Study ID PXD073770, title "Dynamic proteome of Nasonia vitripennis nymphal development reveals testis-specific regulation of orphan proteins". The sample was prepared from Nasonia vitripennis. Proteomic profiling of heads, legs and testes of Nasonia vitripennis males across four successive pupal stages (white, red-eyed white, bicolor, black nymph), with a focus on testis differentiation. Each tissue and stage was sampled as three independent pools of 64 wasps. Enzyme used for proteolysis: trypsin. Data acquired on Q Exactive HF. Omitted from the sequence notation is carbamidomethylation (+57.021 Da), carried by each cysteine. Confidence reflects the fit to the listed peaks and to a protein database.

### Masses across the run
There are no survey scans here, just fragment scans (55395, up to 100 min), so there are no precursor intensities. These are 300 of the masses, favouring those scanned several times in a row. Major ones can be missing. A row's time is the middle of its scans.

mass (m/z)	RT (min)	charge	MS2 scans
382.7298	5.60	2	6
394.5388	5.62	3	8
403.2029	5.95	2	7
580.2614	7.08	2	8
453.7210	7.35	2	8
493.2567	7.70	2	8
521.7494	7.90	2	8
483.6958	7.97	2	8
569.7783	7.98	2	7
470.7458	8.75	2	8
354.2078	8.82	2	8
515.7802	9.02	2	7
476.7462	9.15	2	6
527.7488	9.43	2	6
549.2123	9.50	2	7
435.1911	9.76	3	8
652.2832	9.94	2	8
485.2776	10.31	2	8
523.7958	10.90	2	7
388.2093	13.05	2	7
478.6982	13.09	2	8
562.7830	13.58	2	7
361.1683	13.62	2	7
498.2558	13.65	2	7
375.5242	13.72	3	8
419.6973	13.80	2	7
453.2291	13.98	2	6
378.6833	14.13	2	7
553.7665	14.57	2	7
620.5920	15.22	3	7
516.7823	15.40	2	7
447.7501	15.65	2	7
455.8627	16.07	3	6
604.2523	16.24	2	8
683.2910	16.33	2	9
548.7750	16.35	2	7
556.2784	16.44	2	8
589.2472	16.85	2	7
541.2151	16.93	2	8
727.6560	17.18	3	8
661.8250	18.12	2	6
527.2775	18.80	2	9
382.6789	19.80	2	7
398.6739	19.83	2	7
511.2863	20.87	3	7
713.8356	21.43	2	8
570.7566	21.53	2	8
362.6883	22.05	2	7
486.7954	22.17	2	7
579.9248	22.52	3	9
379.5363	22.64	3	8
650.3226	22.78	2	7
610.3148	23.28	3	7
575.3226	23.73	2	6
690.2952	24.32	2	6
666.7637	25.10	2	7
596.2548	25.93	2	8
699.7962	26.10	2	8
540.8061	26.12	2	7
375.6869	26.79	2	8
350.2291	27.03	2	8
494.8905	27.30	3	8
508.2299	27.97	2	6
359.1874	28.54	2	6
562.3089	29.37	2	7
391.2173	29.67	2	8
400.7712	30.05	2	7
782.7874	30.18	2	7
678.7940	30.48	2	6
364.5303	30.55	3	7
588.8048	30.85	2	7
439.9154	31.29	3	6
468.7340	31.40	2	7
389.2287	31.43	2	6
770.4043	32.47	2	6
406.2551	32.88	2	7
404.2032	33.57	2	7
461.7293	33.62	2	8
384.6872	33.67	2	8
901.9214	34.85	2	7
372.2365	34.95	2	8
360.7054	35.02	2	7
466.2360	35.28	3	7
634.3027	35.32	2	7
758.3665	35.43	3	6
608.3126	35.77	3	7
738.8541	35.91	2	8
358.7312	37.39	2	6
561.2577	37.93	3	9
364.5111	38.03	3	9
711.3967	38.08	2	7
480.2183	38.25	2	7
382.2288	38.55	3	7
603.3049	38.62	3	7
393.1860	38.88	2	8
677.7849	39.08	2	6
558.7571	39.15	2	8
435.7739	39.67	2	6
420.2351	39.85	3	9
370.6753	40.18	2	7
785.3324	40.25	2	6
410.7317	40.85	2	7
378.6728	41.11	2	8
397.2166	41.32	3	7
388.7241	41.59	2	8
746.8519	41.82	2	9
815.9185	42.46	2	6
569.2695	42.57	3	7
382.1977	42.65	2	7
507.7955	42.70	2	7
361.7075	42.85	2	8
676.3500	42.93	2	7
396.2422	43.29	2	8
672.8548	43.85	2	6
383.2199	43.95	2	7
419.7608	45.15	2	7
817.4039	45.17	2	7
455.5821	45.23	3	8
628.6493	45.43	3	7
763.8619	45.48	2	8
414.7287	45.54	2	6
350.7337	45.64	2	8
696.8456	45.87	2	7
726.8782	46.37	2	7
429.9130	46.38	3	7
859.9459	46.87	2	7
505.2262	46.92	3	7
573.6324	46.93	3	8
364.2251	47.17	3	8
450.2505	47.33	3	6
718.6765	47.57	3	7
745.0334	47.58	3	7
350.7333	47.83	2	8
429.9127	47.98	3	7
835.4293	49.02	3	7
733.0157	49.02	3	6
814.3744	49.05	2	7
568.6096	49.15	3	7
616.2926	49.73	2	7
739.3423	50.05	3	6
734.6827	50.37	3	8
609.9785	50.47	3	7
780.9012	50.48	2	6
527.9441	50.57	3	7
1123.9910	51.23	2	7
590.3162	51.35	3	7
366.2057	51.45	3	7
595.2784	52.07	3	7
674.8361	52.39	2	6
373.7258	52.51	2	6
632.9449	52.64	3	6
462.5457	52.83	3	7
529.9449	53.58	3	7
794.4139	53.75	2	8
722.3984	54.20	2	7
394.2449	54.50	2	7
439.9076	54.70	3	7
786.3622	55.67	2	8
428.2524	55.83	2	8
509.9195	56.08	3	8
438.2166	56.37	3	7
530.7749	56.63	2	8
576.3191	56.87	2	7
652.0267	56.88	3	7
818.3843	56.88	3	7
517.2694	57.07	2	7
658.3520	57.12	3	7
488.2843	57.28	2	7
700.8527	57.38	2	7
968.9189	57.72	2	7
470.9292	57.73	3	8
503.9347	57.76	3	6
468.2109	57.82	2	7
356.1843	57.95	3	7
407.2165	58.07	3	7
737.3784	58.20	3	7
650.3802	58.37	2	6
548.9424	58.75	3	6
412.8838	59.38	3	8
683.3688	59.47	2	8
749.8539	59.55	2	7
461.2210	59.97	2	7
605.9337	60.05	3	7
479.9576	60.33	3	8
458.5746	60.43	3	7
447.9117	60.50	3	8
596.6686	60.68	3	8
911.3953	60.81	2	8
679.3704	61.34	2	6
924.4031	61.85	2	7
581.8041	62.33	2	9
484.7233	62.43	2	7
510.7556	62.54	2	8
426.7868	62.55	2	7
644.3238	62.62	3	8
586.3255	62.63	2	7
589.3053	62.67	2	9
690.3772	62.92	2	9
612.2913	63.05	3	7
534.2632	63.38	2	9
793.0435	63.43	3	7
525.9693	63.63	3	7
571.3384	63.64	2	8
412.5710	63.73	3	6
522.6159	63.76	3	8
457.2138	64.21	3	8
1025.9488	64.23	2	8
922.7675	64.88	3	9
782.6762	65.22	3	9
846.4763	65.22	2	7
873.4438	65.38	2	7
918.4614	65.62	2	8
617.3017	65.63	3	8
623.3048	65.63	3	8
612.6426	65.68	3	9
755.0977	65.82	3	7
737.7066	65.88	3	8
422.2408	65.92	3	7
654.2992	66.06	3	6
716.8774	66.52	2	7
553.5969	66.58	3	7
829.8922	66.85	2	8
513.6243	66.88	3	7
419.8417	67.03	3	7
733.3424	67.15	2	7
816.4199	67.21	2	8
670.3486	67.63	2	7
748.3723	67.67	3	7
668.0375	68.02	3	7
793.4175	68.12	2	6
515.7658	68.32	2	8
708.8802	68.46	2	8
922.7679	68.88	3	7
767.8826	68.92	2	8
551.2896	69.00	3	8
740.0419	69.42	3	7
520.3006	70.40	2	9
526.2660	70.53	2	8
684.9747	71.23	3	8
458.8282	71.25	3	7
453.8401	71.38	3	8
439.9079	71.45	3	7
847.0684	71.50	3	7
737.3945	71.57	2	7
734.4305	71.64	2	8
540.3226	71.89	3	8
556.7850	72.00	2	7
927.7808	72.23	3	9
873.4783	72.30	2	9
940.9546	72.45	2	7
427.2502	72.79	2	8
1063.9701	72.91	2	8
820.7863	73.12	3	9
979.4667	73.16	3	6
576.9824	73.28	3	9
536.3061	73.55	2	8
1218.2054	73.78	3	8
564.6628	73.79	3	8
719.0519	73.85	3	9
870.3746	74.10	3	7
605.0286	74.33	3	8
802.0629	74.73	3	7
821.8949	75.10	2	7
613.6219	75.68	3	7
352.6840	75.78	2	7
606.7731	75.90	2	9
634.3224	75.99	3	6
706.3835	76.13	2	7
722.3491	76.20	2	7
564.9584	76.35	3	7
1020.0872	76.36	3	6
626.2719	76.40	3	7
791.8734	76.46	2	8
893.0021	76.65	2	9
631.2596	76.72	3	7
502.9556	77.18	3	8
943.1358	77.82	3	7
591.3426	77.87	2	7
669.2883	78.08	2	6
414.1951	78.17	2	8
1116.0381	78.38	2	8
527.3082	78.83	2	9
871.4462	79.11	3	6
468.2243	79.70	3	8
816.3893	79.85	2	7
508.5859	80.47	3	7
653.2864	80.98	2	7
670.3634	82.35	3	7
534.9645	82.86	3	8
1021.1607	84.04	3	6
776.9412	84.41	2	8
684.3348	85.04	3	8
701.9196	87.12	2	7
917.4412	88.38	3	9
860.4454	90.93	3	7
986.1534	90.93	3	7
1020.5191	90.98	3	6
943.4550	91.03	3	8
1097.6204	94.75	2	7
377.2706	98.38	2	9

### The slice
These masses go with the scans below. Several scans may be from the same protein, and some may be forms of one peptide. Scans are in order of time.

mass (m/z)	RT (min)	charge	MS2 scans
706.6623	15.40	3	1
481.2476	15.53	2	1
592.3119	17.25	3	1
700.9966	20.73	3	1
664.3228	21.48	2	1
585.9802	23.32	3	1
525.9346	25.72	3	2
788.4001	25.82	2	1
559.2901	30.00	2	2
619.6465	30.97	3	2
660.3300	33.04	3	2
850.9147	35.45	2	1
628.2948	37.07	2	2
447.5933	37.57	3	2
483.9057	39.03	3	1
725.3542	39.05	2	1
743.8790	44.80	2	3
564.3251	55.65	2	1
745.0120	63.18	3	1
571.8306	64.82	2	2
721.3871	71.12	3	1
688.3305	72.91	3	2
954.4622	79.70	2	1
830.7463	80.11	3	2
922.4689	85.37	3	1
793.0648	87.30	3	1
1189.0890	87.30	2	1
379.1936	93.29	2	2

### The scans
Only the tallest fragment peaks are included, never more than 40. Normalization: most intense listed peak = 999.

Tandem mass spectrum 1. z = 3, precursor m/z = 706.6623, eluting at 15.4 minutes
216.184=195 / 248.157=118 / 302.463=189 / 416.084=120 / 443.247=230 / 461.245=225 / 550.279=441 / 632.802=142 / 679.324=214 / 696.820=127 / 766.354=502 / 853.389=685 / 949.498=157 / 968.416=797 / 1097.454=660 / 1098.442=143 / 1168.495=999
Assignments: y2 at 248.16; y5 at 550.28; b11^2+ at 632.80; y6 at 679.32; y7 at 766.35; y8 at 853.39; y9 at 968.42; y10 at 1097.45; y11 at 1168.50
Proposed sequence: DKKPVM[+15.9949]YAAEDSSESQSTK with an M+1 precursor
Estimated confidence: 90%
Also possible: none close
Protein: Uncharacterized protein (A0A7M7QZ81)

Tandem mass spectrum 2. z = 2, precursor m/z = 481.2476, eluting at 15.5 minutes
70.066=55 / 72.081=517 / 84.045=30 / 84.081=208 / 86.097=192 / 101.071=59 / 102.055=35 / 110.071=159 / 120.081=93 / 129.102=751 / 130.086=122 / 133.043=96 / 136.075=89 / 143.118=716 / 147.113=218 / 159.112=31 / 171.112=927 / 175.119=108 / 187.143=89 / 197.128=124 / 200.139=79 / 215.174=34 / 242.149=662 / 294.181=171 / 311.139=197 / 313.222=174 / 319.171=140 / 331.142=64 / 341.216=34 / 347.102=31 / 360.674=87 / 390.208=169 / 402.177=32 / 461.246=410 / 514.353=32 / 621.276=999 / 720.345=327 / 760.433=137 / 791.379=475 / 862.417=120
Assignments: imm(V) at 72.08; imm(C(cam)) at 133.04; a2 at 143.12; b2 at 171.11; y1 at 175.12; b3 at 242.15; y6^2+ at 311.14; a4 at 313.22; y3 at 319.17; AVC internal at 331.14; b4 at 341.22; y7^2+ at 360.67; y4 at 390.21; AAVC internal at 402.18; y5 at 461.25; y6 at 621.28; y7 at 720.35; y8 at 791.38; y9 at 862.42
Proposed sequence: VAAVCAAGSR
Estimated confidence: 99%
Also possible: none close
Protein: Spectrin alpha chain (A0A7M7IPM5)

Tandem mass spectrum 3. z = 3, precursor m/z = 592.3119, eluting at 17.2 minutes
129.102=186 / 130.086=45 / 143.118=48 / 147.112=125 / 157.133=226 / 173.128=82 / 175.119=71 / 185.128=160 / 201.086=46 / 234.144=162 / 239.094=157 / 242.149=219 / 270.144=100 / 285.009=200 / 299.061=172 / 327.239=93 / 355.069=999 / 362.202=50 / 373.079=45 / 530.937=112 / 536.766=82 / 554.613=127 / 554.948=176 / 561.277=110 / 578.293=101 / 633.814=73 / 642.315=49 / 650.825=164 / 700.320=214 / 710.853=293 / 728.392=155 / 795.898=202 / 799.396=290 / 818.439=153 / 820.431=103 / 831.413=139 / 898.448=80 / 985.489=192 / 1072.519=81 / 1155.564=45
Assignments: y1-18 at 129.10; y1-17 at 130.09; y1 at 147.11; a2 at 157.13; b2 at 185.13; y2 at 234.14; b3 at 242.15; y3 at 362.20; y14^3+ at 530.94; y15^3+ at 554.61; y15^3+ isotope at 554.95; y10^2+ at 578.29; y11-17^2+ at 633.81; y11^2+ at 642.32; b12^2+ at 650.83; y12^2+ at 710.85; y14^2+ at 795.90; y7 at 818.44; b8 at 820.43; y15^2+ at 831.41; y10 at 1155.56
Proposed sequence: LAGIHQAEHSQQIQSK
Estimated confidence: 99%
Also possible: none close
Protein: Spectrin alpha chain (A0A7M7IPM5)
Likely co-fragmented peptide: LSSVVTEHDAK (2+, m/z 593.31): y6 at 700.32; y7 at 799.40; y9 at 985.49; y10 at 1072.52

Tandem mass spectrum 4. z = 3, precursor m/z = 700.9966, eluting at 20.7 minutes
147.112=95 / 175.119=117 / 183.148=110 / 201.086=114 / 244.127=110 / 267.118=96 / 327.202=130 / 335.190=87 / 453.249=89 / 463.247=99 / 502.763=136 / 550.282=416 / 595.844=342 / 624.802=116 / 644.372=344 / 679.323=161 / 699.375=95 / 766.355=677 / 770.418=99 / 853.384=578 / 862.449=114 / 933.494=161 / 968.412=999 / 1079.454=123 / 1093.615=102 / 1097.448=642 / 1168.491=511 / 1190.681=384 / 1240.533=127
Assignments: y1 at 147.11; AE internal at 201.09; b2 at 244.13; y3 at 335.19; y4 at 463.25; b9^2+ at 502.76; y5 at 550.28; b11^2+ at 624.80; y6 at 679.32; b6 at 699.38; y7 at 766.36; y8 at 853.38; b7 at 862.45; b8 at 933.49; y9 at 968.41; y10-18 at 1079.45; y10 at 1097.45; y11 at 1168.49
Proposed sequence: DKKPVMYAAEDSSESQSTK
Estimated confidence: 99%
Also possible: none close
Protein: Uncharacterized protein (A0A7M7QZ81)

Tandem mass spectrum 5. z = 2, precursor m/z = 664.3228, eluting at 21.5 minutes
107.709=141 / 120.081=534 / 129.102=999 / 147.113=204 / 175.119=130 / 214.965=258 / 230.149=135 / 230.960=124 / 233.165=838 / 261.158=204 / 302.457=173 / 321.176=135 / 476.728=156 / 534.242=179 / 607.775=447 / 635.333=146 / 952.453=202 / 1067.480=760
Assignments: imm(F) at 120.08; y1-18 at 129.10; y1 at 147.11; a2 at 233.17; b2 at 261.16; y3 at 321.18; y9^2+ at 476.73; y10^2+ at 534.24; y11^2+ at 607.78; y6 at 635.33; y9 at 952.45; y10 at 1067.48
Proposed sequence: LFDTTDKADSSK
Estimated confidence: 98%
Also possible: none close
Protein: Uncharacterized protein (A0A7M7QZ81)

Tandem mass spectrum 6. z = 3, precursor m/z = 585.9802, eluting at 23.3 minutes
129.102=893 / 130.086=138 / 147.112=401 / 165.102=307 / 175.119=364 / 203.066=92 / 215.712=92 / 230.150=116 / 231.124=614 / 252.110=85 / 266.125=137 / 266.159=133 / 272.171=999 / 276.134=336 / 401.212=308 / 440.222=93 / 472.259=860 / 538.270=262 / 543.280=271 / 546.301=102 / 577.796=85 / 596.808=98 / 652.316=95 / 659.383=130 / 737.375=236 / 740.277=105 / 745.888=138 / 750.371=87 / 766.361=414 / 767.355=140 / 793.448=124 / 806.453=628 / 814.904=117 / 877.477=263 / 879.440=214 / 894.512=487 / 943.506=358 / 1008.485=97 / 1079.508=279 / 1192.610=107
Assignments: y1 at 175.12; b2 at 266.16; y2 at 272.17; y3 at 401.21; y7^2+ at 440.22; y4 at 538.27; y14^3+ at 543.28; y10^2+ at 596.81; y5 at 652.32; y13-17^2+ at 737.38; y13^2+ at 745.89; y6 at 766.36; b8 at 877.48; y7 at 879.44; y8 at 1008.49; y9 at 1079.51; y10 at 1192.61
Proposed sequence: KHQAVLAEINNHEPR
Estimated confidence: 99%
Also possible: none close
Protein: Spectrin alpha chain (A0A7M7IPM5)
Likely co-fragmented peptide: TKHFLNSLGR (2+, m/z 586.83): b2 at 230.15; y5 at 546.30; y6 at 659.38; y7 at 806.45; y8 at 943.51

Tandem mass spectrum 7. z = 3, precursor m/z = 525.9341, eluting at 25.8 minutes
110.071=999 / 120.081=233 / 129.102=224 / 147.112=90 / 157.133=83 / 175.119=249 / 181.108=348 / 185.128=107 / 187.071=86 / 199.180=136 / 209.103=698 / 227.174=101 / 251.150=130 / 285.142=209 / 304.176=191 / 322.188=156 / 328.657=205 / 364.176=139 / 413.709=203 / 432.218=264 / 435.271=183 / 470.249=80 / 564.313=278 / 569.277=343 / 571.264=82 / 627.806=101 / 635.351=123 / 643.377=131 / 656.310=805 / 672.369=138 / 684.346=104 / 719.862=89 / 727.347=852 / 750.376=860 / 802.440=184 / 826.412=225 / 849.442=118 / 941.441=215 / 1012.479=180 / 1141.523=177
Assignments: imm(H) at 110.07; AL-28 internal at 157.13; y1 at 175.12; a2 at 181.11; AL internal at 185.13; AD internal at 187.07; LL-28 internal at 199.18; b2 at 209.10; LL internal at 227.17; y4^2+ at 285.14; b3-18 at 304.18; b3 at 322.19; y5^2+ at 328.66; y6^2+ at 364.18; y7^2+ at 413.71; y3 at 432.22; b4 at 435.27; b5 at 564.31; y4 at 569.28; y10^2+ at 571.26; y11^2+ at 627.81; b6 at 635.35; y5 at 656.31; y12^2+ at 684.35; y13^2+ at 719.86; y6 at 727.35; b7 at 750.38; y7 at 826.41; b8 at 849.44; y8 at 941.44; y9 at 1012.48; y10 at 1141.52
Proposed sequence: HALLEADVASHQER
Estimated confidence: 99%
Also possible: none close
Protein: Spectrin alpha chain (A0A7M7IPM5)

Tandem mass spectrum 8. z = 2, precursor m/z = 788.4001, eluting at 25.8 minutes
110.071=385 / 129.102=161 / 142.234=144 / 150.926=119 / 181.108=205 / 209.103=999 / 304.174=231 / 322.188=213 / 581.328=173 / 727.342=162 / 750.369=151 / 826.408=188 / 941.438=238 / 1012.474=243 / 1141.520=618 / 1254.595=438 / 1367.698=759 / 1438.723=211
The same neutral mass as scan 7, at another charge and at about the same time. Recurring here: scan 7's b2, b3, b7, y6, y7, y8, y9 and y10.
Assignments: imm(H) at 110.07; a2 at 181.11; b2 at 209.10; b3-18 at 304.17; b3 at 322.19; y6 at 727.34; b7 at 750.37; y7 at 826.41; y8 at 941.44; y9 at 1012.47; y10 at 1141.52; y11 at 1254.60; y12 at 1367.70; y13 at 1438.72
Proposed sequence: HALLEADVASHQER
Estimated confidence: 99%
Also possible: none close
Protein: Spectrin alpha chain (A0A7M7IPM5)

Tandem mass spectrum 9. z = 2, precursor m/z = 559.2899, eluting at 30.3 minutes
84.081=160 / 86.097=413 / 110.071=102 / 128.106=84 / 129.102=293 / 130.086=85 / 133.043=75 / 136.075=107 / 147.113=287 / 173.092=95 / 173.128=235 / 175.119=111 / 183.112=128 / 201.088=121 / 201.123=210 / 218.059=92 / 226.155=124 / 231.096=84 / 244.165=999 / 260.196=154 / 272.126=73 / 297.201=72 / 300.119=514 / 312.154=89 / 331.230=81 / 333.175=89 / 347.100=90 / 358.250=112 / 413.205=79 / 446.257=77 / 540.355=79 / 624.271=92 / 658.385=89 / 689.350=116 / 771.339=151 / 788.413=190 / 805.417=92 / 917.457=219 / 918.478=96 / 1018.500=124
Assignments: imm(K-17) at 84.08; imm(L/I) at 86.10; y1-18 at 129.10; y1-17 at 130.09; y1 at 147.11; a2 at 173.13; b2-18 at 183.11; b2 at 201.12; b3-18 at 312.15; y3 at 333.18; y4 at 446.26; y6 at 689.35; y7 at 788.41; y8 at 917.46; y9 at 1018.50
Proposed sequence: VTEVNELADK
Estimated confidence: 99%
Also possible: none close
Protein: Spectrin alpha chain (A0A7M7IPM5)

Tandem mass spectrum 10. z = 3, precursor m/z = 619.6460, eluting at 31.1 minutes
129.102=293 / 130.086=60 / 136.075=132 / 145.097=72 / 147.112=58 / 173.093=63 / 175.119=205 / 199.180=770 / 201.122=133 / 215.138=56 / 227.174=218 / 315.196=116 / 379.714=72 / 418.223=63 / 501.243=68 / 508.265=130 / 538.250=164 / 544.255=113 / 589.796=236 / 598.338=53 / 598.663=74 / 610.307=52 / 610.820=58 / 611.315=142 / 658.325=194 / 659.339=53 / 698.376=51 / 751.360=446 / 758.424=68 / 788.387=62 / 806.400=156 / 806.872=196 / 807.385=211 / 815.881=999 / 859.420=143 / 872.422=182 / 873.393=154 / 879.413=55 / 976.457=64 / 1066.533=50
Assignments: imm(Y) at 136.08; y1 at 175.12; a2 at 199.18; b2 at 227.17; y5^2+ at 315.20; y6^2+ at 379.71; y13^3+ at 501.24; y9^2+ at 508.27; y14^3+ at 544.26; y10^2+ at 589.80; y11^2+ at 658.33; y13^2+ at 751.36; y6 at 758.42; y14-18^2+ at 806.87; y14^2+ at 815.88; y15^2+ at 872.42
Proposed sequence: LIEGEHYAADEVAQRR
Estimated confidence: 99%
Also possible: none close
Protein: Spectrin alpha chain (A0A7M7IPM5)

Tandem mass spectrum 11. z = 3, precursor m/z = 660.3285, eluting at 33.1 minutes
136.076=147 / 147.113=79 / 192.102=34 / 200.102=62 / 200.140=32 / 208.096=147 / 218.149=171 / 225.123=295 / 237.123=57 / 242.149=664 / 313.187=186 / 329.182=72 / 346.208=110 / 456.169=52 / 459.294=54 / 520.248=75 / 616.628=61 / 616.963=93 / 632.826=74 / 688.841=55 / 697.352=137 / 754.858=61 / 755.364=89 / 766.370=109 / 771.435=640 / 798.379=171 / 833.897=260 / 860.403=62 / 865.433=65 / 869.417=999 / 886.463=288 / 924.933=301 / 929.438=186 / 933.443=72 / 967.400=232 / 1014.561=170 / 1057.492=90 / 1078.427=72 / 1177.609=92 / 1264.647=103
Assignments: imm(Y) at 136.08; y1 at 147.11; QA internal at 200.10; y2-18 at 200.14; y2 at 218.15; b2-17 at 225.12; b2 at 242.15; b3 at 313.19; y3-17 at 329.18; y3 at 346.21; y4 at 459.29; y11^2+ at 632.83; y12-17^2+ at 688.84; y12^2+ at 697.35; y13^2+ at 754.86; y13^2+ isotope at 755.36; y7 at 771.44; y14^2+ at 798.38; y15^2+ at 833.90; y16-18^2+ at 860.40; y16^2+ at 869.42; y8 at 886.46; y17-17^2+ at 924.93; y17^2+ at 933.44; y9 at 1014.56; y10 at 1177.61; y11 at 1264.65
Proposed sequence: LQAASDESYKDPTNLQAK
Estimated confidence: 99%
Also possible: none close
Protein: Spectrin alpha chain (A0A7M7IPM5)

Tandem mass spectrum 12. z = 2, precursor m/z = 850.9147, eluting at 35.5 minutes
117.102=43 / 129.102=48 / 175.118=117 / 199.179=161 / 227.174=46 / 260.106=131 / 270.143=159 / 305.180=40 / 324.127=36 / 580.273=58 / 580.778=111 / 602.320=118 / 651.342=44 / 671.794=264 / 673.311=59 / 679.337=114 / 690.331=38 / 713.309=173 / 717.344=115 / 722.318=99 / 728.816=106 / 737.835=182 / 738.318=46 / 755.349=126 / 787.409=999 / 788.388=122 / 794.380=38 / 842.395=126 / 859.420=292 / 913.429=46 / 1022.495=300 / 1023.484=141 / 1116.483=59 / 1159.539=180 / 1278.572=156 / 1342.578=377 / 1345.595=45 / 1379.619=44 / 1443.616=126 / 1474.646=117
Against scan 10, this peptide measures about 156.10 Da lighter. Shared peaks include scan 10's b2 and y1. Shifted by that mass, divided by the ion's charge: that scan's y6 to 602.32 (y5 here), y11^2+ to 580.27 (y10^2+ here), y13^2+ to 673.31 (y12^2+ here), y14^2+ to 737.84 (y13^2+ here), y15^2+ to 794.38 (y14^2+ here).
Assignments: y1 at 175.12; a2 at 199.18; b2 at 227.17; GEH internal at 324.13; y10^2+ at 580.27; y5 at 602.32; a6 at 651.34; y12^2+ at 673.31; b6 at 679.34; y6 at 717.34; y13-18^2+ at 728.82; y13^2+ at 737.84; b14-17^2+ at 755.35; y7 at 788.39; y14^2+ at 794.38; b7 at 842.40; y8 at 859.42; b8 at 913.43; y9 at 1022.50; y10 at 1159.54; y12 at 1345.60; y13 at 1474.65
Proposed sequence: LIEGEHYAADEVAQR
Estimated confidence: 99%
Also possible: none close
Protein: Spectrin alpha chain (A0A7M7IPM5)
Likely co-fragmented peptide: VCTPEDM[+15.9949]VGYTESAK (2+, m/z 851.87): b2 at 260.11; y3 at 305.18; y10 at 1116.48; y12 at 1342.58; y13 at 1443.62

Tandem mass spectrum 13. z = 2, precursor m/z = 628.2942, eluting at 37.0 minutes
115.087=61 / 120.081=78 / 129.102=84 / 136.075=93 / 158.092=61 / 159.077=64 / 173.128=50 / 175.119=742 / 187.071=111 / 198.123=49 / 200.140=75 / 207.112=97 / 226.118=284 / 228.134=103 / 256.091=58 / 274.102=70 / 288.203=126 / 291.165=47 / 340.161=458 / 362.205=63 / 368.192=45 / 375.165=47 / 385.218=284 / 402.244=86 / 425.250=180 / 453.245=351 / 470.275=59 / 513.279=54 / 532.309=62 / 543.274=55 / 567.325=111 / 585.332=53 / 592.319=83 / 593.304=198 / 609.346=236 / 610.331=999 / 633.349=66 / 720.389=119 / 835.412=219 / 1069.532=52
Assignments: imm(F) at 120.08; y1-18 at 129.10; a2 at 159.08; b2 at 187.07; b3-18 at 256.09; b3 at 274.10; y3 at 291.17; y4 at 362.21; y6 at 532.31; y7 at 633.35; y8 at 720.39; y9 at 835.41; y11 at 1069.53
Proposed sequence: ADSFDSTGLAGSK
Estimated confidence: 99%
Also possible: none close
Protein: Spectrin alpha chain (A0A7M7IPM5)

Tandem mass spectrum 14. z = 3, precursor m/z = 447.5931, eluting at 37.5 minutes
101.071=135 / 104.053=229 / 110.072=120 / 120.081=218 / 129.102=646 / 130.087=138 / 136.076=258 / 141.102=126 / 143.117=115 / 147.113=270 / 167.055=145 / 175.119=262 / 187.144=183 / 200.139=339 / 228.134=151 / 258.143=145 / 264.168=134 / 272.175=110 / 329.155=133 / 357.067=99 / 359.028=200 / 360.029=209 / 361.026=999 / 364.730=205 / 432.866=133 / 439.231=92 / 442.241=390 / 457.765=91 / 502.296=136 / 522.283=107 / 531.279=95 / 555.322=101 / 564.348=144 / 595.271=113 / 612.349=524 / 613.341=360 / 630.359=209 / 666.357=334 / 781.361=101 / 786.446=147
Assignments: imm(Q) at 101.07; y1-18 at 129.10; y1-17 at 130.09; y1 at 147.11; y2-17 at 258.14; b3 at 329.16; b4 at 442.24; y4 at 502.30; b5 at 555.32; b6 at 612.35; y5-17 at 613.34; y5 at 630.36; y7 at 786.45
Proposed sequence: GRDLIGVQNLQK
Estimated confidence: 99%
Also possible: none close
Protein: Spectrin alpha chain (A0A7M7IPM5)

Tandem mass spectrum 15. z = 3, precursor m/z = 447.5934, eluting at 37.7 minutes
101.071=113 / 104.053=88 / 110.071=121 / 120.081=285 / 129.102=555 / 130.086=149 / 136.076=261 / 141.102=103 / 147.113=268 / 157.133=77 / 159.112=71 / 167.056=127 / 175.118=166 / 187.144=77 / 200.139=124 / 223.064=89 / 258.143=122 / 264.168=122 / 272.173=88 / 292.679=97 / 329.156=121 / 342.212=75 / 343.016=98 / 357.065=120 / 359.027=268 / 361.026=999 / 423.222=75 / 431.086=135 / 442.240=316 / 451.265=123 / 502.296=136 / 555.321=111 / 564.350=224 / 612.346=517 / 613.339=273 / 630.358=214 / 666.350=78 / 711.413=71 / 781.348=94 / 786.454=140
The same precursor as scan 14 and at about the same time. Recurring here: that scan's b3, b4, b5, b6, y1, y4, y5 and y7.
Assignments: imm(Q) at 101.07; y1-18 at 129.10; y1-17 at 130.09; y1 at 147.11; y2-17 at 258.14; b3 at 329.16; b4 at 442.24; y4 at 502.30; b5 at 555.32; b6 at 612.35; y5 at 630.36; b7 at 711.41; y7 at 786.45
Proposed sequence: GRDLIGVQNLQK
Estimated confidence: 99%
Also possible: none close
Protein: Spectrin alpha chain (A0A7M7IPM5)

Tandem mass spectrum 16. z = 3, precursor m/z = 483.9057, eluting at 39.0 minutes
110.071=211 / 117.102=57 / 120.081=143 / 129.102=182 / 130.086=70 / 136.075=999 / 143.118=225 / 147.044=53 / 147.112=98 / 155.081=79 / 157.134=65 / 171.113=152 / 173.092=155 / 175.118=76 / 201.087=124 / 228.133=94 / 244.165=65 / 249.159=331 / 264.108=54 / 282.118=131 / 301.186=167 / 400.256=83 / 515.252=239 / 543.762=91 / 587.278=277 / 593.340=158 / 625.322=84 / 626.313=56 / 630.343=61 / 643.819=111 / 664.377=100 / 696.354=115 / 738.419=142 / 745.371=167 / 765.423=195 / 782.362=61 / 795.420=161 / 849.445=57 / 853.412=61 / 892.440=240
Assignments: imm(H) at 110.07; imm(F) at 120.08; y1-18 at 129.10; y1-17 at 130.09; imm(Y) at 136.08; y1 at 147.11; GP internal at 155.08; y2 at 244.17; a2 at 249.16; SGH-18 internal at 264.11; SGH internal at 282.12; y3 at 301.19; y4 at 400.26; y9^2+ at 515.25; y10^2+ at 543.76; y11^2+ at 587.28; y6 at 630.34; y12^2+ at 643.82; y7 at 745.37; y8 at 892.44
Proposed sequence: YLSGHFDTEVGPK
Estimated confidence: 99%
Also possible: none close
Protein: Enolase-phosphatase E1 (A0A7M7Q3N3)

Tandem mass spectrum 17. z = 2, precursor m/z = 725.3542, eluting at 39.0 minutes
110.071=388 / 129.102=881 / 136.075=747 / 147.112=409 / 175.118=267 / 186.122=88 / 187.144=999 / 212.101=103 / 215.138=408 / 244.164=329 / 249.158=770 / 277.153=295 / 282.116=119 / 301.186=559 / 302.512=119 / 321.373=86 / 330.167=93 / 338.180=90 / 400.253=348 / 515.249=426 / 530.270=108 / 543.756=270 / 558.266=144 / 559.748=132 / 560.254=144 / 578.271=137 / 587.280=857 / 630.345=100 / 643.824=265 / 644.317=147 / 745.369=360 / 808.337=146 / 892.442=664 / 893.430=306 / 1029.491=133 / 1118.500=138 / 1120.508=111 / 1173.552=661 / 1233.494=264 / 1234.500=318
Same neutral mass as scan 16, in a different charge state and at about the same time. Shared peaks include scan 16's y4, y6, y7, y8, y9^2+, y10^2+, y11^2+ and y12^2+.
Assignments: imm(H) at 110.07; y1-18 at 129.10; imm(Y) at 136.08; y1 at 147.11; y2 at 244.16; a2 at 249.16; b2 at 277.15; SGH internal at 282.12; y3 at 301.19; TEV internal at 330.17; y4 at 400.25; y9^2+ at 515.25; a5 at 530.27; y10^2+ at 543.76; b5 at 558.27; y11-18^2+ at 578.27; y11^2+ at 587.28; y6 at 630.35; y12^2+ at 643.82; y7 at 745.37; y8 at 892.44; y9 at 1029.49; y11 at 1173.55
Proposed sequence: YLSGHFDTEVGPK
Estimated confidence: 99%
Also possible: none close
Protein: Enolase-phosphatase E1 (A0A7M7Q3N3)

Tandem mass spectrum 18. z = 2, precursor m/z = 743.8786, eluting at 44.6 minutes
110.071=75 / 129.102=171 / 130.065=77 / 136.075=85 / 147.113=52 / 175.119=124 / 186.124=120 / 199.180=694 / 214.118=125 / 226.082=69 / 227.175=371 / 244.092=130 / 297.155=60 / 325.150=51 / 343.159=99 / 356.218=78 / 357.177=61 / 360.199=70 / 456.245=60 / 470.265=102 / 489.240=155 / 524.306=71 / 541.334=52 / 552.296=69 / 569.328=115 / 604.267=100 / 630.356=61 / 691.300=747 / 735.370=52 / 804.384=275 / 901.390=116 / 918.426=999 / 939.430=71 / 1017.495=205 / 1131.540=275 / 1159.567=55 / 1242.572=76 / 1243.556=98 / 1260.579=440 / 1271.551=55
Assignments: y1 at 175.12; NV-28 internal at 186.12; a2 at 199.18; NV internal at 214.12; EN-18 internal at 226.08; b2 at 227.18; EN internal at 244.09; ENV-18 internal at 325.15; ENV internal at 343.16; b3 at 356.22; IEN internal at 357.18; y3 at 360.20; IENV internal at 456.25; b4 at 470.27; y4 at 489.24; a5 at 541.33; b5-17 at 552.30; b5 at 569.33; y5 at 604.27; y6 at 691.30; prec-17^2+ at 735.37; y7 at 804.38; y8 at 918.43; y9 at 1017.50; y10 at 1131.54; y11-18 at 1242.57; y11-17 at 1243.56; y11 at 1260.58
Proposed sequence: LIENVNISDENAR
Estimated confidence: 99%
Also possible: none close
Protein: Uncharacterized protein (A0A7M7QZ81)

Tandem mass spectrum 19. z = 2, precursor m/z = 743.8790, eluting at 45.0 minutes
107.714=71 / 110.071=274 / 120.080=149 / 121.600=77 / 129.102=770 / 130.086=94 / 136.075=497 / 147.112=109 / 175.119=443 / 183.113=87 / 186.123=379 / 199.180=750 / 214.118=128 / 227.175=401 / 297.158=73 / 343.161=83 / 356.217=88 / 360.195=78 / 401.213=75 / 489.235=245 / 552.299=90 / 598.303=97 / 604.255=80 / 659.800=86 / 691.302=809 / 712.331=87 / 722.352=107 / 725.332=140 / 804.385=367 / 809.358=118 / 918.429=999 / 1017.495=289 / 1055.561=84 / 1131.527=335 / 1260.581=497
The same precursor as scan 18 and at about the same time. The peaks in common include that scan's y3, y4, y6, y7, y8, y9, y10 and y11.
Assignments: y1 at 175.12; NV-28 internal at 186.12; a2 at 199.18; NV internal at 214.12; b2 at 227.18; ENV internal at 343.16; b3 at 356.22; y3 at 360.20; y4 at 489.24; b5-17 at 552.30; y6 at 691.30; y7 at 804.39; y8 at 918.43; y9 at 1017.50; y10 at 1131.53; y11 at 1260.58
Proposed sequence: LIENVNISDENAR
Estimated confidence: 99%
Also possible: none close
Protein: Uncharacterized protein (A0A7M7QZ81)

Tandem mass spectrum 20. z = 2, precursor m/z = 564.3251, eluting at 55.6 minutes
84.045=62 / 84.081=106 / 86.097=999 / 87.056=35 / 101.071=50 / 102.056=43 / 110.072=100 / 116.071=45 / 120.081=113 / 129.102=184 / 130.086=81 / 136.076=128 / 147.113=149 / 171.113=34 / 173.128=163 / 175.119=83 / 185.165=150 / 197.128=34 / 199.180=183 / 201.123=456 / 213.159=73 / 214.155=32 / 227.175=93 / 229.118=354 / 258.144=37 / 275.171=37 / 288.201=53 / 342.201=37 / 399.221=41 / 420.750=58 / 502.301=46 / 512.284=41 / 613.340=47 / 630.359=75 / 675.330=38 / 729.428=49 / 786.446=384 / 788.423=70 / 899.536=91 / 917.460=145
Compared with scan 14, the neutral mass is about 213.12 Da lighter. The peaks in common include that scan's y1, y4, y5 and y7. Moved by the same mass: that scan's b4 to 229.12 (b2 here), b5 to 342.20 (b3 here), b6 to 399.22 (b4 here).
Assignments: imm(Q-17) at 84.05; imm(K-17) at 84.08; imm(L/I) at 86.10; imm(N) at 87.06; imm(Q) at 101.07; y1-18 at 129.10; y1-17 at 130.09; y1 at 147.11; IG internal at 171.11; LI-28 internal at 199.18; a2 at 201.12; LI internal at 227.18; b2 at 229.12; y2-17 at 258.14; y2 at 275.17; b3 at 342.20; b4 at 399.22; y4 at 502.30; y5-17 at 613.34; y5 at 630.36; y6 at 729.43; y7 at 786.45; y8 at 899.54
Proposed sequence: DLIGVQNLQK
Estimated confidence: 99%
Also possible: none close
Protein: Spectrin alpha chain (A0A7M7IPM5)

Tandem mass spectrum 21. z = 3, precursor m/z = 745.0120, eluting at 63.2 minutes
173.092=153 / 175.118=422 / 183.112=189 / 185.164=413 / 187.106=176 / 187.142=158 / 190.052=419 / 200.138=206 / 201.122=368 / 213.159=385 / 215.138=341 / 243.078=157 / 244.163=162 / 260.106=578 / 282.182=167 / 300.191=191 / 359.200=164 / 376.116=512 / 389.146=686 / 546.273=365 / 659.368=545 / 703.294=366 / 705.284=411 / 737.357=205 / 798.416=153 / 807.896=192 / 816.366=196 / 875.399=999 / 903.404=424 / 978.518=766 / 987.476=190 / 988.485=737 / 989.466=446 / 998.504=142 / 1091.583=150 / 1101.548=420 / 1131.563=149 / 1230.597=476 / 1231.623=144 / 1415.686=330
Assignments: y1 at 175.12; b2-17 at 243.08; b2 at 260.11; b3 at 389.15; y4 at 546.27; y14^2+ at 807.90; y7 at 875.40; y17^2+ at 987.48; y8 at 988.49; y9 at 1101.55; y10 at 1230.60; y12 at 1415.69
Proposed sequence: MQEMVAQGQELIEAEHYAR
Estimated confidence: 90%
Also possible: none close
Protein: Spectrin alpha chain (A0A7M7IPM5)

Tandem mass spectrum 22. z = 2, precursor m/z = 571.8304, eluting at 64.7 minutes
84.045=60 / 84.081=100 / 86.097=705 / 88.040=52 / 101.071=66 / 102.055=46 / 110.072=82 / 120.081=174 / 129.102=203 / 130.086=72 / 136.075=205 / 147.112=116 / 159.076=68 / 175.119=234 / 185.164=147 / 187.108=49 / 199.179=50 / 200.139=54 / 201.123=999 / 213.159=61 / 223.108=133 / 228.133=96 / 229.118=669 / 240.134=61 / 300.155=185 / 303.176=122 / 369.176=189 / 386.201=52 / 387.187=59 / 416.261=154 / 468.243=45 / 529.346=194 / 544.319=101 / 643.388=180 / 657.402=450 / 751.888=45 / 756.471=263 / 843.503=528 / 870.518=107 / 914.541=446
Assignments: imm(Q-17) at 84.05; imm(L/I) at 86.10; a1 at 88.04; imm(Q) at 101.07; y1 at 175.12; SV internal at 187.11; VQ-28 internal at 200.14; a2 at 201.12; VQ internal at 228.13; b2 at 229.12; b3 at 300.16; y2 at 303.18; b4-18 at 369.18; b4 at 387.19; y3 at 416.26; b5-18 at 468.24; y4 at 529.35; y5 at 657.40; y6 at 756.47; y7 at 843.50; y8 at 914.54
Proposed sequence: DLASVQLLQR
Estimated confidence: 99%
Also possible: none close
Protein: Spectrin alpha chain (A0A7M7IPM5)
Likely co-fragmented peptide: TGINIVANALR (2+, m/z 571.34): b2 at 159.08; b4 at 386.20; y5 at 544.32; y6 at 643.39; y8 at 870.52

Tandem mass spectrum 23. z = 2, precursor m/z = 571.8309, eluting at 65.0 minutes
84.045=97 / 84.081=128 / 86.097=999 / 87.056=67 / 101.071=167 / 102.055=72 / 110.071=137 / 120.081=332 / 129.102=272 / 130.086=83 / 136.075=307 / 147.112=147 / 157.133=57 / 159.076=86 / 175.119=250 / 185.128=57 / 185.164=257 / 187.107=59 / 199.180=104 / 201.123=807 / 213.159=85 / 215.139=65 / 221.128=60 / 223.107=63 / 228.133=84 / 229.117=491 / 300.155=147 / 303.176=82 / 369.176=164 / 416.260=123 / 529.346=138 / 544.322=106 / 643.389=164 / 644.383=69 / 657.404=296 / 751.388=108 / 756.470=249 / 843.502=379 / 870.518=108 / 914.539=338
The same precursor as scan 22 and at about the same time. Recurring here: that scan's y1, y2, y3, y4, y5, y6, y7 and y8.
Assignments: imm(Q-17) at 84.05; imm(L/I) at 86.10; imm(Q) at 101.07; LA-28 internal at 157.13; AS internal at 159.08; y1 at 175.12; LA internal at 185.13; SV internal at 187.11; a2 at 201.12; VQ internal at 228.13; b2 at 229.12; b3 at 300.16; y2 at 303.18; b4-18 at 369.18; y3 at 416.26; y4 at 529.35; y5 at 657.40; y6 at 756.47; y7 at 843.50; y8 at 914.54
Proposed sequence: DLASVQLLQR
Estimated confidence: 99%
Also possible: none close
Protein: Spectrin alpha chain (A0A7M7IPM5)

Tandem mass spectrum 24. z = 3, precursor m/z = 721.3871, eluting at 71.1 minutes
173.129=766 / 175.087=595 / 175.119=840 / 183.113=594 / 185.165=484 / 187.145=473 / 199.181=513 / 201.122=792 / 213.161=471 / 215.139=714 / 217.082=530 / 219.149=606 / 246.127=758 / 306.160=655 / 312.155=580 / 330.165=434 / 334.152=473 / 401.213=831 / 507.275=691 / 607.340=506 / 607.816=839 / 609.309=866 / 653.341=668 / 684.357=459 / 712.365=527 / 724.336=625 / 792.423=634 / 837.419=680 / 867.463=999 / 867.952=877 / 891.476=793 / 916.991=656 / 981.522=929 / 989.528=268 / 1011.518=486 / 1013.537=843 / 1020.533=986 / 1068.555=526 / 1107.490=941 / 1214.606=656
Assignments: a2 at 173.13; y1 at 175.12; b2-18 at 183.11; b2 at 201.12; b3-18 at 312.16; b3 at 330.17; y3 at 401.21; y5 at 609.31; y6 at 724.34; y7 at 837.42; y15^2+ at 867.46; y16^2+ at 916.99; y17^2+ at 981.52
Proposed sequence: VTEVNELADKLLLDAHPER
Estimated confidence: 90%
Also possible: none close
Protein: Spectrin alpha chain (A0A7M7IPM5)

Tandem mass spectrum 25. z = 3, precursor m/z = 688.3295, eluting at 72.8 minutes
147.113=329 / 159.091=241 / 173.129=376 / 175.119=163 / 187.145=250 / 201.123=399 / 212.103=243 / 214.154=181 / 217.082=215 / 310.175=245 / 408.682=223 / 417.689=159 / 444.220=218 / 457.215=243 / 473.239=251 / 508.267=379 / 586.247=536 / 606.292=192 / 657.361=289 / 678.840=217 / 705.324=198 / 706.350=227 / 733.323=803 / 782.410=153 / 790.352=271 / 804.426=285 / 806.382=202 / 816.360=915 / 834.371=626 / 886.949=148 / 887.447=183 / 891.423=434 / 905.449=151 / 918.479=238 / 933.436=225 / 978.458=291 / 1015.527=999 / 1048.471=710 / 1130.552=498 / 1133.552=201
Assignments: y1 at 147.11; TV-28 internal at 173.13; TV internal at 201.12; PN internal at 212.10; y2 at 310.18; b7-18^2+ at 408.68; b7^2+ at 417.69; b4 at 457.22; y3 at 473.24; y8^2+ at 508.27; b5 at 586.25; y5 at 657.36; PNFALY internal at 706.35; b6 at 733.32; y6 at 804.43; a7 at 806.38; b7-18 at 816.36; b7 at 834.37; a8 at 905.45; y7 at 918.48; b8 at 933.44; y8 at 1015.53; b9 at 1048.47; y9 at 1130.55
Proposed sequence: RQGDEFTVDPNFALYYK
Estimated confidence: 90%
Also possible: none close
Protein: Uncharacterized protein (A0A7M7QZ81)

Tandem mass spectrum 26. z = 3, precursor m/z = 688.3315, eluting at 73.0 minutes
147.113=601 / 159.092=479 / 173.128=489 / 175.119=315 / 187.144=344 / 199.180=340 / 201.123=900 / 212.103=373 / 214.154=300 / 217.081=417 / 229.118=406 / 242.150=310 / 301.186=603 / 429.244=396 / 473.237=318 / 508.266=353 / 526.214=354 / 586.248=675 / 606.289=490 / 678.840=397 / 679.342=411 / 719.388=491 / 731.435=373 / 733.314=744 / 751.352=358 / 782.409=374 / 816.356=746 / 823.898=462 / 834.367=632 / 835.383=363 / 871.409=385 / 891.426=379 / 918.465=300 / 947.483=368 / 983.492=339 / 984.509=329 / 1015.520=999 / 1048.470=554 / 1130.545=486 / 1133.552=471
The same precursor as scan 25 and at about the same time. Recurring here: scan 25's b7, b9, y1, y3, y7, y8, y8^2+ and y9.
Assignments: y1 at 147.11; y3 at 473.24; y8^2+ at 508.27; b5 at 586.25; b6 at 733.31; b7-18 at 816.36; b7 at 834.37; y7 at 918.47; y8 at 1015.52; b9 at 1048.47; y9 at 1130.55
Proposed sequence: RQGDEFTVDPNFALYYK
Estimated confidence: 99%
Also possible: none close
Protein: Uncharacterized protein (A0A7M7QZ81)

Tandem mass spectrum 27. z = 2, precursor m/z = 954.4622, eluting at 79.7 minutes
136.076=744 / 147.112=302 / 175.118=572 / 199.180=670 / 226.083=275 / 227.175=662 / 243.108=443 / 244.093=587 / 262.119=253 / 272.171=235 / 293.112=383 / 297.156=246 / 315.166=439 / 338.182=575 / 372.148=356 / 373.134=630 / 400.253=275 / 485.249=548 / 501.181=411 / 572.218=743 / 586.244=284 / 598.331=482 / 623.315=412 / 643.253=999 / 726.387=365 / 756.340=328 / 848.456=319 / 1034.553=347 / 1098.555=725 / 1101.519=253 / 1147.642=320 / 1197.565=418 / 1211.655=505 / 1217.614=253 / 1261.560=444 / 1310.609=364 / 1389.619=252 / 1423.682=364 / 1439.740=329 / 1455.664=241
Assignments: imm(Y) at 136.08; y1 at 175.12; a2 at 199.18; b2 at 227.18; y2 at 338.18; y3 at 485.25; y4 at 598.33; y5 at 726.39; y8 at 1101.52; y9-64 at 1197.57; y9 at 1261.56; y10 at 1389.62; b11 at 1423.68
Proposed sequence: ILYEQCM[+15.9949]DLQLFYR
Estimated confidence: 90%
Also possible: none close
Protein: Spectrin alpha chain (A0A7M7IPM5)

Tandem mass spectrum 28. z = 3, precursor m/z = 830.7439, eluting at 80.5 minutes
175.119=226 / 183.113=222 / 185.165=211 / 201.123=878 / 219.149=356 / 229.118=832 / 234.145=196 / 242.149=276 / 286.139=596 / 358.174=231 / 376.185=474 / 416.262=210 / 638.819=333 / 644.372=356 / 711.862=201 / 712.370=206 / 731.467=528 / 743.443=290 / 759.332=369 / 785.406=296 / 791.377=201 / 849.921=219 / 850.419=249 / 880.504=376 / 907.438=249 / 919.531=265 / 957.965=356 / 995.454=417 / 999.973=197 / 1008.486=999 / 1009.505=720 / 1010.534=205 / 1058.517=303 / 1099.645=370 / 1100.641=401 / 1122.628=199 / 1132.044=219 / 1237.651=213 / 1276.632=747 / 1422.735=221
Assignments: y1 at 175.12; a2 at 201.12; b2 at 229.12; LQ internal at 242.15; b3-18 at 358.17; b3 at 376.19; y3 at 416.26; y5 at 644.37; y12^2+ at 711.86; y12^2+ isotope at 712.37; y6 at 743.44; y13^2+ at 785.41; y14^2+ at 849.92; y14^2+ isotope at 850.42; y7 at 880.50; y15^2+ at 907.44; y16^2+ at 957.97; y17-17^2+ at 999.97; y17^2+ at 1008.49; y9 at 1122.63; y10 at 1237.65; y12 at 1422.74
Proposed sequence: EVFVTTDEFGQDLEHVEVLQR
Estimated confidence: 99%
Also possible: none close
Protein: Spectrin alpha chain (A0A7M7IPM5)

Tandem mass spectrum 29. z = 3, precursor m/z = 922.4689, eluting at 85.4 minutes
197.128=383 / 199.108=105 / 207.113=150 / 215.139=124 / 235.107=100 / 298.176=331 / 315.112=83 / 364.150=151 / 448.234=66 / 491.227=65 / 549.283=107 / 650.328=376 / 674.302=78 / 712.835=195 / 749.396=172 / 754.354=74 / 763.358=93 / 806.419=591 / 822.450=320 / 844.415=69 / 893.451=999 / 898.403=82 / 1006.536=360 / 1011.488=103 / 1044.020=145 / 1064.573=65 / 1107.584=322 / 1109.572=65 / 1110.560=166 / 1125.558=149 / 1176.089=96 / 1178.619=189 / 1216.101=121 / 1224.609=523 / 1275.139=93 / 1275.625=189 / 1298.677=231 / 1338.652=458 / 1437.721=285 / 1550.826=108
Assignments: no ion series assigned
Proposed sequence: unknown
Some peaks fit a peptide that may have been co-isolated: LTTPTYGDLNHLVCATLSGVTTCLR (3+, m/z 921.80): b2 at 215.14; y3 at 448.23; y4 at 549.28; y5 at 650.33; y6 at 749.40; y7 at 806.42; y8 at 893.45; y9 at 1006.54; y10 at 1107.58; y11 at 1178.62; y12 at 1338.65; y13 at 1437.72

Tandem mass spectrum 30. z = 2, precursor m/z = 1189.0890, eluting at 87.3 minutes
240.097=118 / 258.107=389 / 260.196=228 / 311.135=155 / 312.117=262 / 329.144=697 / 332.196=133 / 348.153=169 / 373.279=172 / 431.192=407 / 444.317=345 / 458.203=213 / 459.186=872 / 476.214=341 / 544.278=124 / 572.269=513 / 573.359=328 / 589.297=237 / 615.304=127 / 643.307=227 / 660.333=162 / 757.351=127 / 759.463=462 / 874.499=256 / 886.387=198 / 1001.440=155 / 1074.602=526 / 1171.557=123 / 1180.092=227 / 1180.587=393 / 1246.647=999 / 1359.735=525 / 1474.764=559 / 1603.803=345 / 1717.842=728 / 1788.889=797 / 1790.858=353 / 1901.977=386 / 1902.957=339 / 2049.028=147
Assignments: b2-18 at 240.10; b2 at 258.11; y2 at 260.20; b3-18 at 311.14; b3-17 at 312.12; b3 at 329.14; AFL internal at 332.20; EAF internal at 348.15; y3 at 373.28; y4 at 444.32; b4-18 at 458.20; b4-17 at 459.19; b4 at 476.21; b5-17 at 572.27; y5 at 573.36; b5 at 589.30; b6-17 at 643.31; b6 at 660.33; b7-17 at 757.35; y7 at 759.46; b8-17 at 886.39; y10 at 1074.60; prec-18^2+ at 1180.09; prec-17^2+ at 1180.59; y12 at 1246.65; y13 at 1359.74; y14 at 1474.76; y15 at 1603.80; y16 at 1717.84; y17 at 1788.89; y18 at 1901.98; y19 at 2049.03
Proposed sequence: QEAFLANEDLGDSLDSVEALIK
Estimated confidence: 99%
Also possible: none close
Protein: Spectrin alpha chain (A0A7M7IPM5)

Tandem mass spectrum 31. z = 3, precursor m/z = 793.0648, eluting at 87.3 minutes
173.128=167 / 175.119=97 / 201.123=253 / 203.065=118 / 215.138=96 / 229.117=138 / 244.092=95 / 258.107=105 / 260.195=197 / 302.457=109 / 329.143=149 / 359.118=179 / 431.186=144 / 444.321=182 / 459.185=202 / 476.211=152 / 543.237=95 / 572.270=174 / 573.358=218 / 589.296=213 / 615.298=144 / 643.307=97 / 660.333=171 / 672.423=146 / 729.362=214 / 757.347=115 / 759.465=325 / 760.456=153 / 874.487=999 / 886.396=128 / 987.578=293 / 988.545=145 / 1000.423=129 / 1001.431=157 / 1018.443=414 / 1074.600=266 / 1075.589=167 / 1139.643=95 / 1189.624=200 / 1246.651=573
Same neutral mass as scan 30, in a different charge state and at about the same time. The peaks in common include scan 30's b5, b6, y2, y4, y5, y7, y10 and y12.
Assignments: SL-28 internal at 173.13; SL internal at 201.12; DS internal at 203.07; DL internal at 229.12; NE internal at 244.09; b2 at 258.11; y2 at 260.20; b3 at 329.14; NED internal at 359.12; y4 at 444.32; b4-17 at 459.19; b4 at 476.21; b5-17 at 572.27; y5 at 573.36; b5 at 589.30; b6-17 at 643.31; b6 at 660.33; y6 at 672.42; y14-17^2+ at 729.36; b7-17 at 757.35; y7 at 759.47; y8 at 874.49; b8-17 at 886.40; y9 at 987.58; b9-18 at 1000.42; b9-17 at 1001.43; b9 at 1018.44; y10 at 1074.60; y11 at 1189.62; y12 at 1246.65
Proposed sequence: QEAFLANEDLGDSLDSVEALIK
Estimated confidence: 99%
Also possible: none close
Protein: Spectrin alpha chain (A0A7M7IPM5)

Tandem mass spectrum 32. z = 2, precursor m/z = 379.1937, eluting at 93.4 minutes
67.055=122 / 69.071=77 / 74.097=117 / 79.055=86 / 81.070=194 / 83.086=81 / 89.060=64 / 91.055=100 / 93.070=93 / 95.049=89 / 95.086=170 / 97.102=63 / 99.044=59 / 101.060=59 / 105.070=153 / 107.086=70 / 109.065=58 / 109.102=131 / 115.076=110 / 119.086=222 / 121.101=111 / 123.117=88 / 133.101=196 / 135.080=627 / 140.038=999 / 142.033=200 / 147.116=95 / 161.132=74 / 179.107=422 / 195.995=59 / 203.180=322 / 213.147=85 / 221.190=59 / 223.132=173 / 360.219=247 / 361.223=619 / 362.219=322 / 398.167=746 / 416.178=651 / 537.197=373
Assignments: no ion series assigned
Proposed sequence: unidentified

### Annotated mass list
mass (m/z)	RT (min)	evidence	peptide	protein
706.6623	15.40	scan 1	DKKPVM[+15.9949]YAAEDSSESQSTK with an M+1 precursor	Uncharacterized protein (A0A7M7QZ81)
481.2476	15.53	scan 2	VAAVCAAGSR	Spectrin alpha chain (A0A7M7IPM5)
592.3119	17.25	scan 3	LAGIHQAEHSQQIQSK	Spectrin alpha chain (A0A7M7IPM5)
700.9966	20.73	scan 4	DKKPVMYAAEDSSESQSTK	Uncharacterized protein (A0A7M7QZ81)
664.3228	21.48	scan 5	LFDTTDKADSSK	Uncharacterized protein (A0A7M7QZ81)
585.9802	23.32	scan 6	KHQAVLAEINNHEPR	Spectrin alpha chain (A0A7M7IPM5)
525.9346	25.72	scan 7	HALLEADVASHQER	Spectrin alpha chain (A0A7M7IPM5)
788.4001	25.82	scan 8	HALLEADVASHQER	Spectrin alpha chain (A0A7M7IPM5)
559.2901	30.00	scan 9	VTEVNELADK	Spectrin alpha chain (A0A7M7IPM5)
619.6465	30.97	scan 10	LIEGEHYAADEVAQRR	Spectrin alpha chain (A0A7M7IPM5)
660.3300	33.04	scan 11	LQAASDESYKDPTNLQAK	Spectrin alpha chain (A0A7M7IPM5)
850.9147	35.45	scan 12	LIEGEHYAADEVAQR	Spectrin alpha chain (A0A7M7IPM5)
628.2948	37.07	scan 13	ADSFDSTGLAGSK	Spectrin alpha chain (A0A7M7IPM5)
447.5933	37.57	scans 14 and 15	GRDLIGVQNLQK	Spectrin alpha chain (A0A7M7IPM5)
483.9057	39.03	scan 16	YLSGHFDTEVGPK	Enolase-phosphatase E1 (A0A7M7Q3N3)
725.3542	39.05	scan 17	YLSGHFDTEVGPK	Enolase-phosphatase E1 (A0A7M7Q3N3)
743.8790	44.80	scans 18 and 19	LIENVNISDENAR	Uncharacterized protein (A0A7M7QZ81)
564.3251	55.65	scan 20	DLIGVQNLQK	Spectrin alpha chain (A0A7M7IPM5)
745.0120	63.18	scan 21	MQEMVAQGQELIEAEHYAR	Spectrin alpha chain (A0A7M7IPM5)
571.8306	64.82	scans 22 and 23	DLASVQLLQR	Spectrin alpha chain (A0A7M7IPM5)
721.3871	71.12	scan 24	VTEVNELADKLLLDAHPER	Spectrin alpha chain (A0A7M7IPM5)
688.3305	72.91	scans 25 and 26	RQGDEFTVDPNFALYYK	Uncharacterized protein (A0A7M7QZ81)
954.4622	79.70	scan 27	ILYEQCM[+15.9949]DLQLFYR	Spectrin alpha chain (A0A7M7IPM5)
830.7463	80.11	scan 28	EVFVTTDEFGQDLEHVEVLQR	Spectrin alpha chain (A0A7M7IPM5)
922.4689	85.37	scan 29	unassigned	-
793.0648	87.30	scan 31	QEAFLANEDLGDSLDSVEALIK	Spectrin alpha chain (A0A7M7IPM5)
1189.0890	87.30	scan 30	QEAFLANEDLGDSLDSVEALIK	Spectrin alpha chain (A0A7M7IPM5)
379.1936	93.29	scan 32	unassigned	-

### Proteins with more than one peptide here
- Scans 1, 4, 5, 18, 19, 25 and 26: 4 peptides of Uncharacterized protein (A0A7M7QZ81). These scans cover residues 142-160, 178-190, 214-225 and 248-264 of its 564 residues.
- Scans 2, 3, 6, 7, 8, 9, 10, 11, 12, 13, 14, 15, 20, 21, 22, 23, 24, 27, 28, 30 and 31: 17 peptides of Spectrin alpha chain (A0A7M7IPM5). These scans cover residues 68-85, 173-193, 209-227, 290-299, 325-340, 419-431, 466-479, 491-512, 538-553, 633-651, 725-738 and 818-854 of its 2436 residues.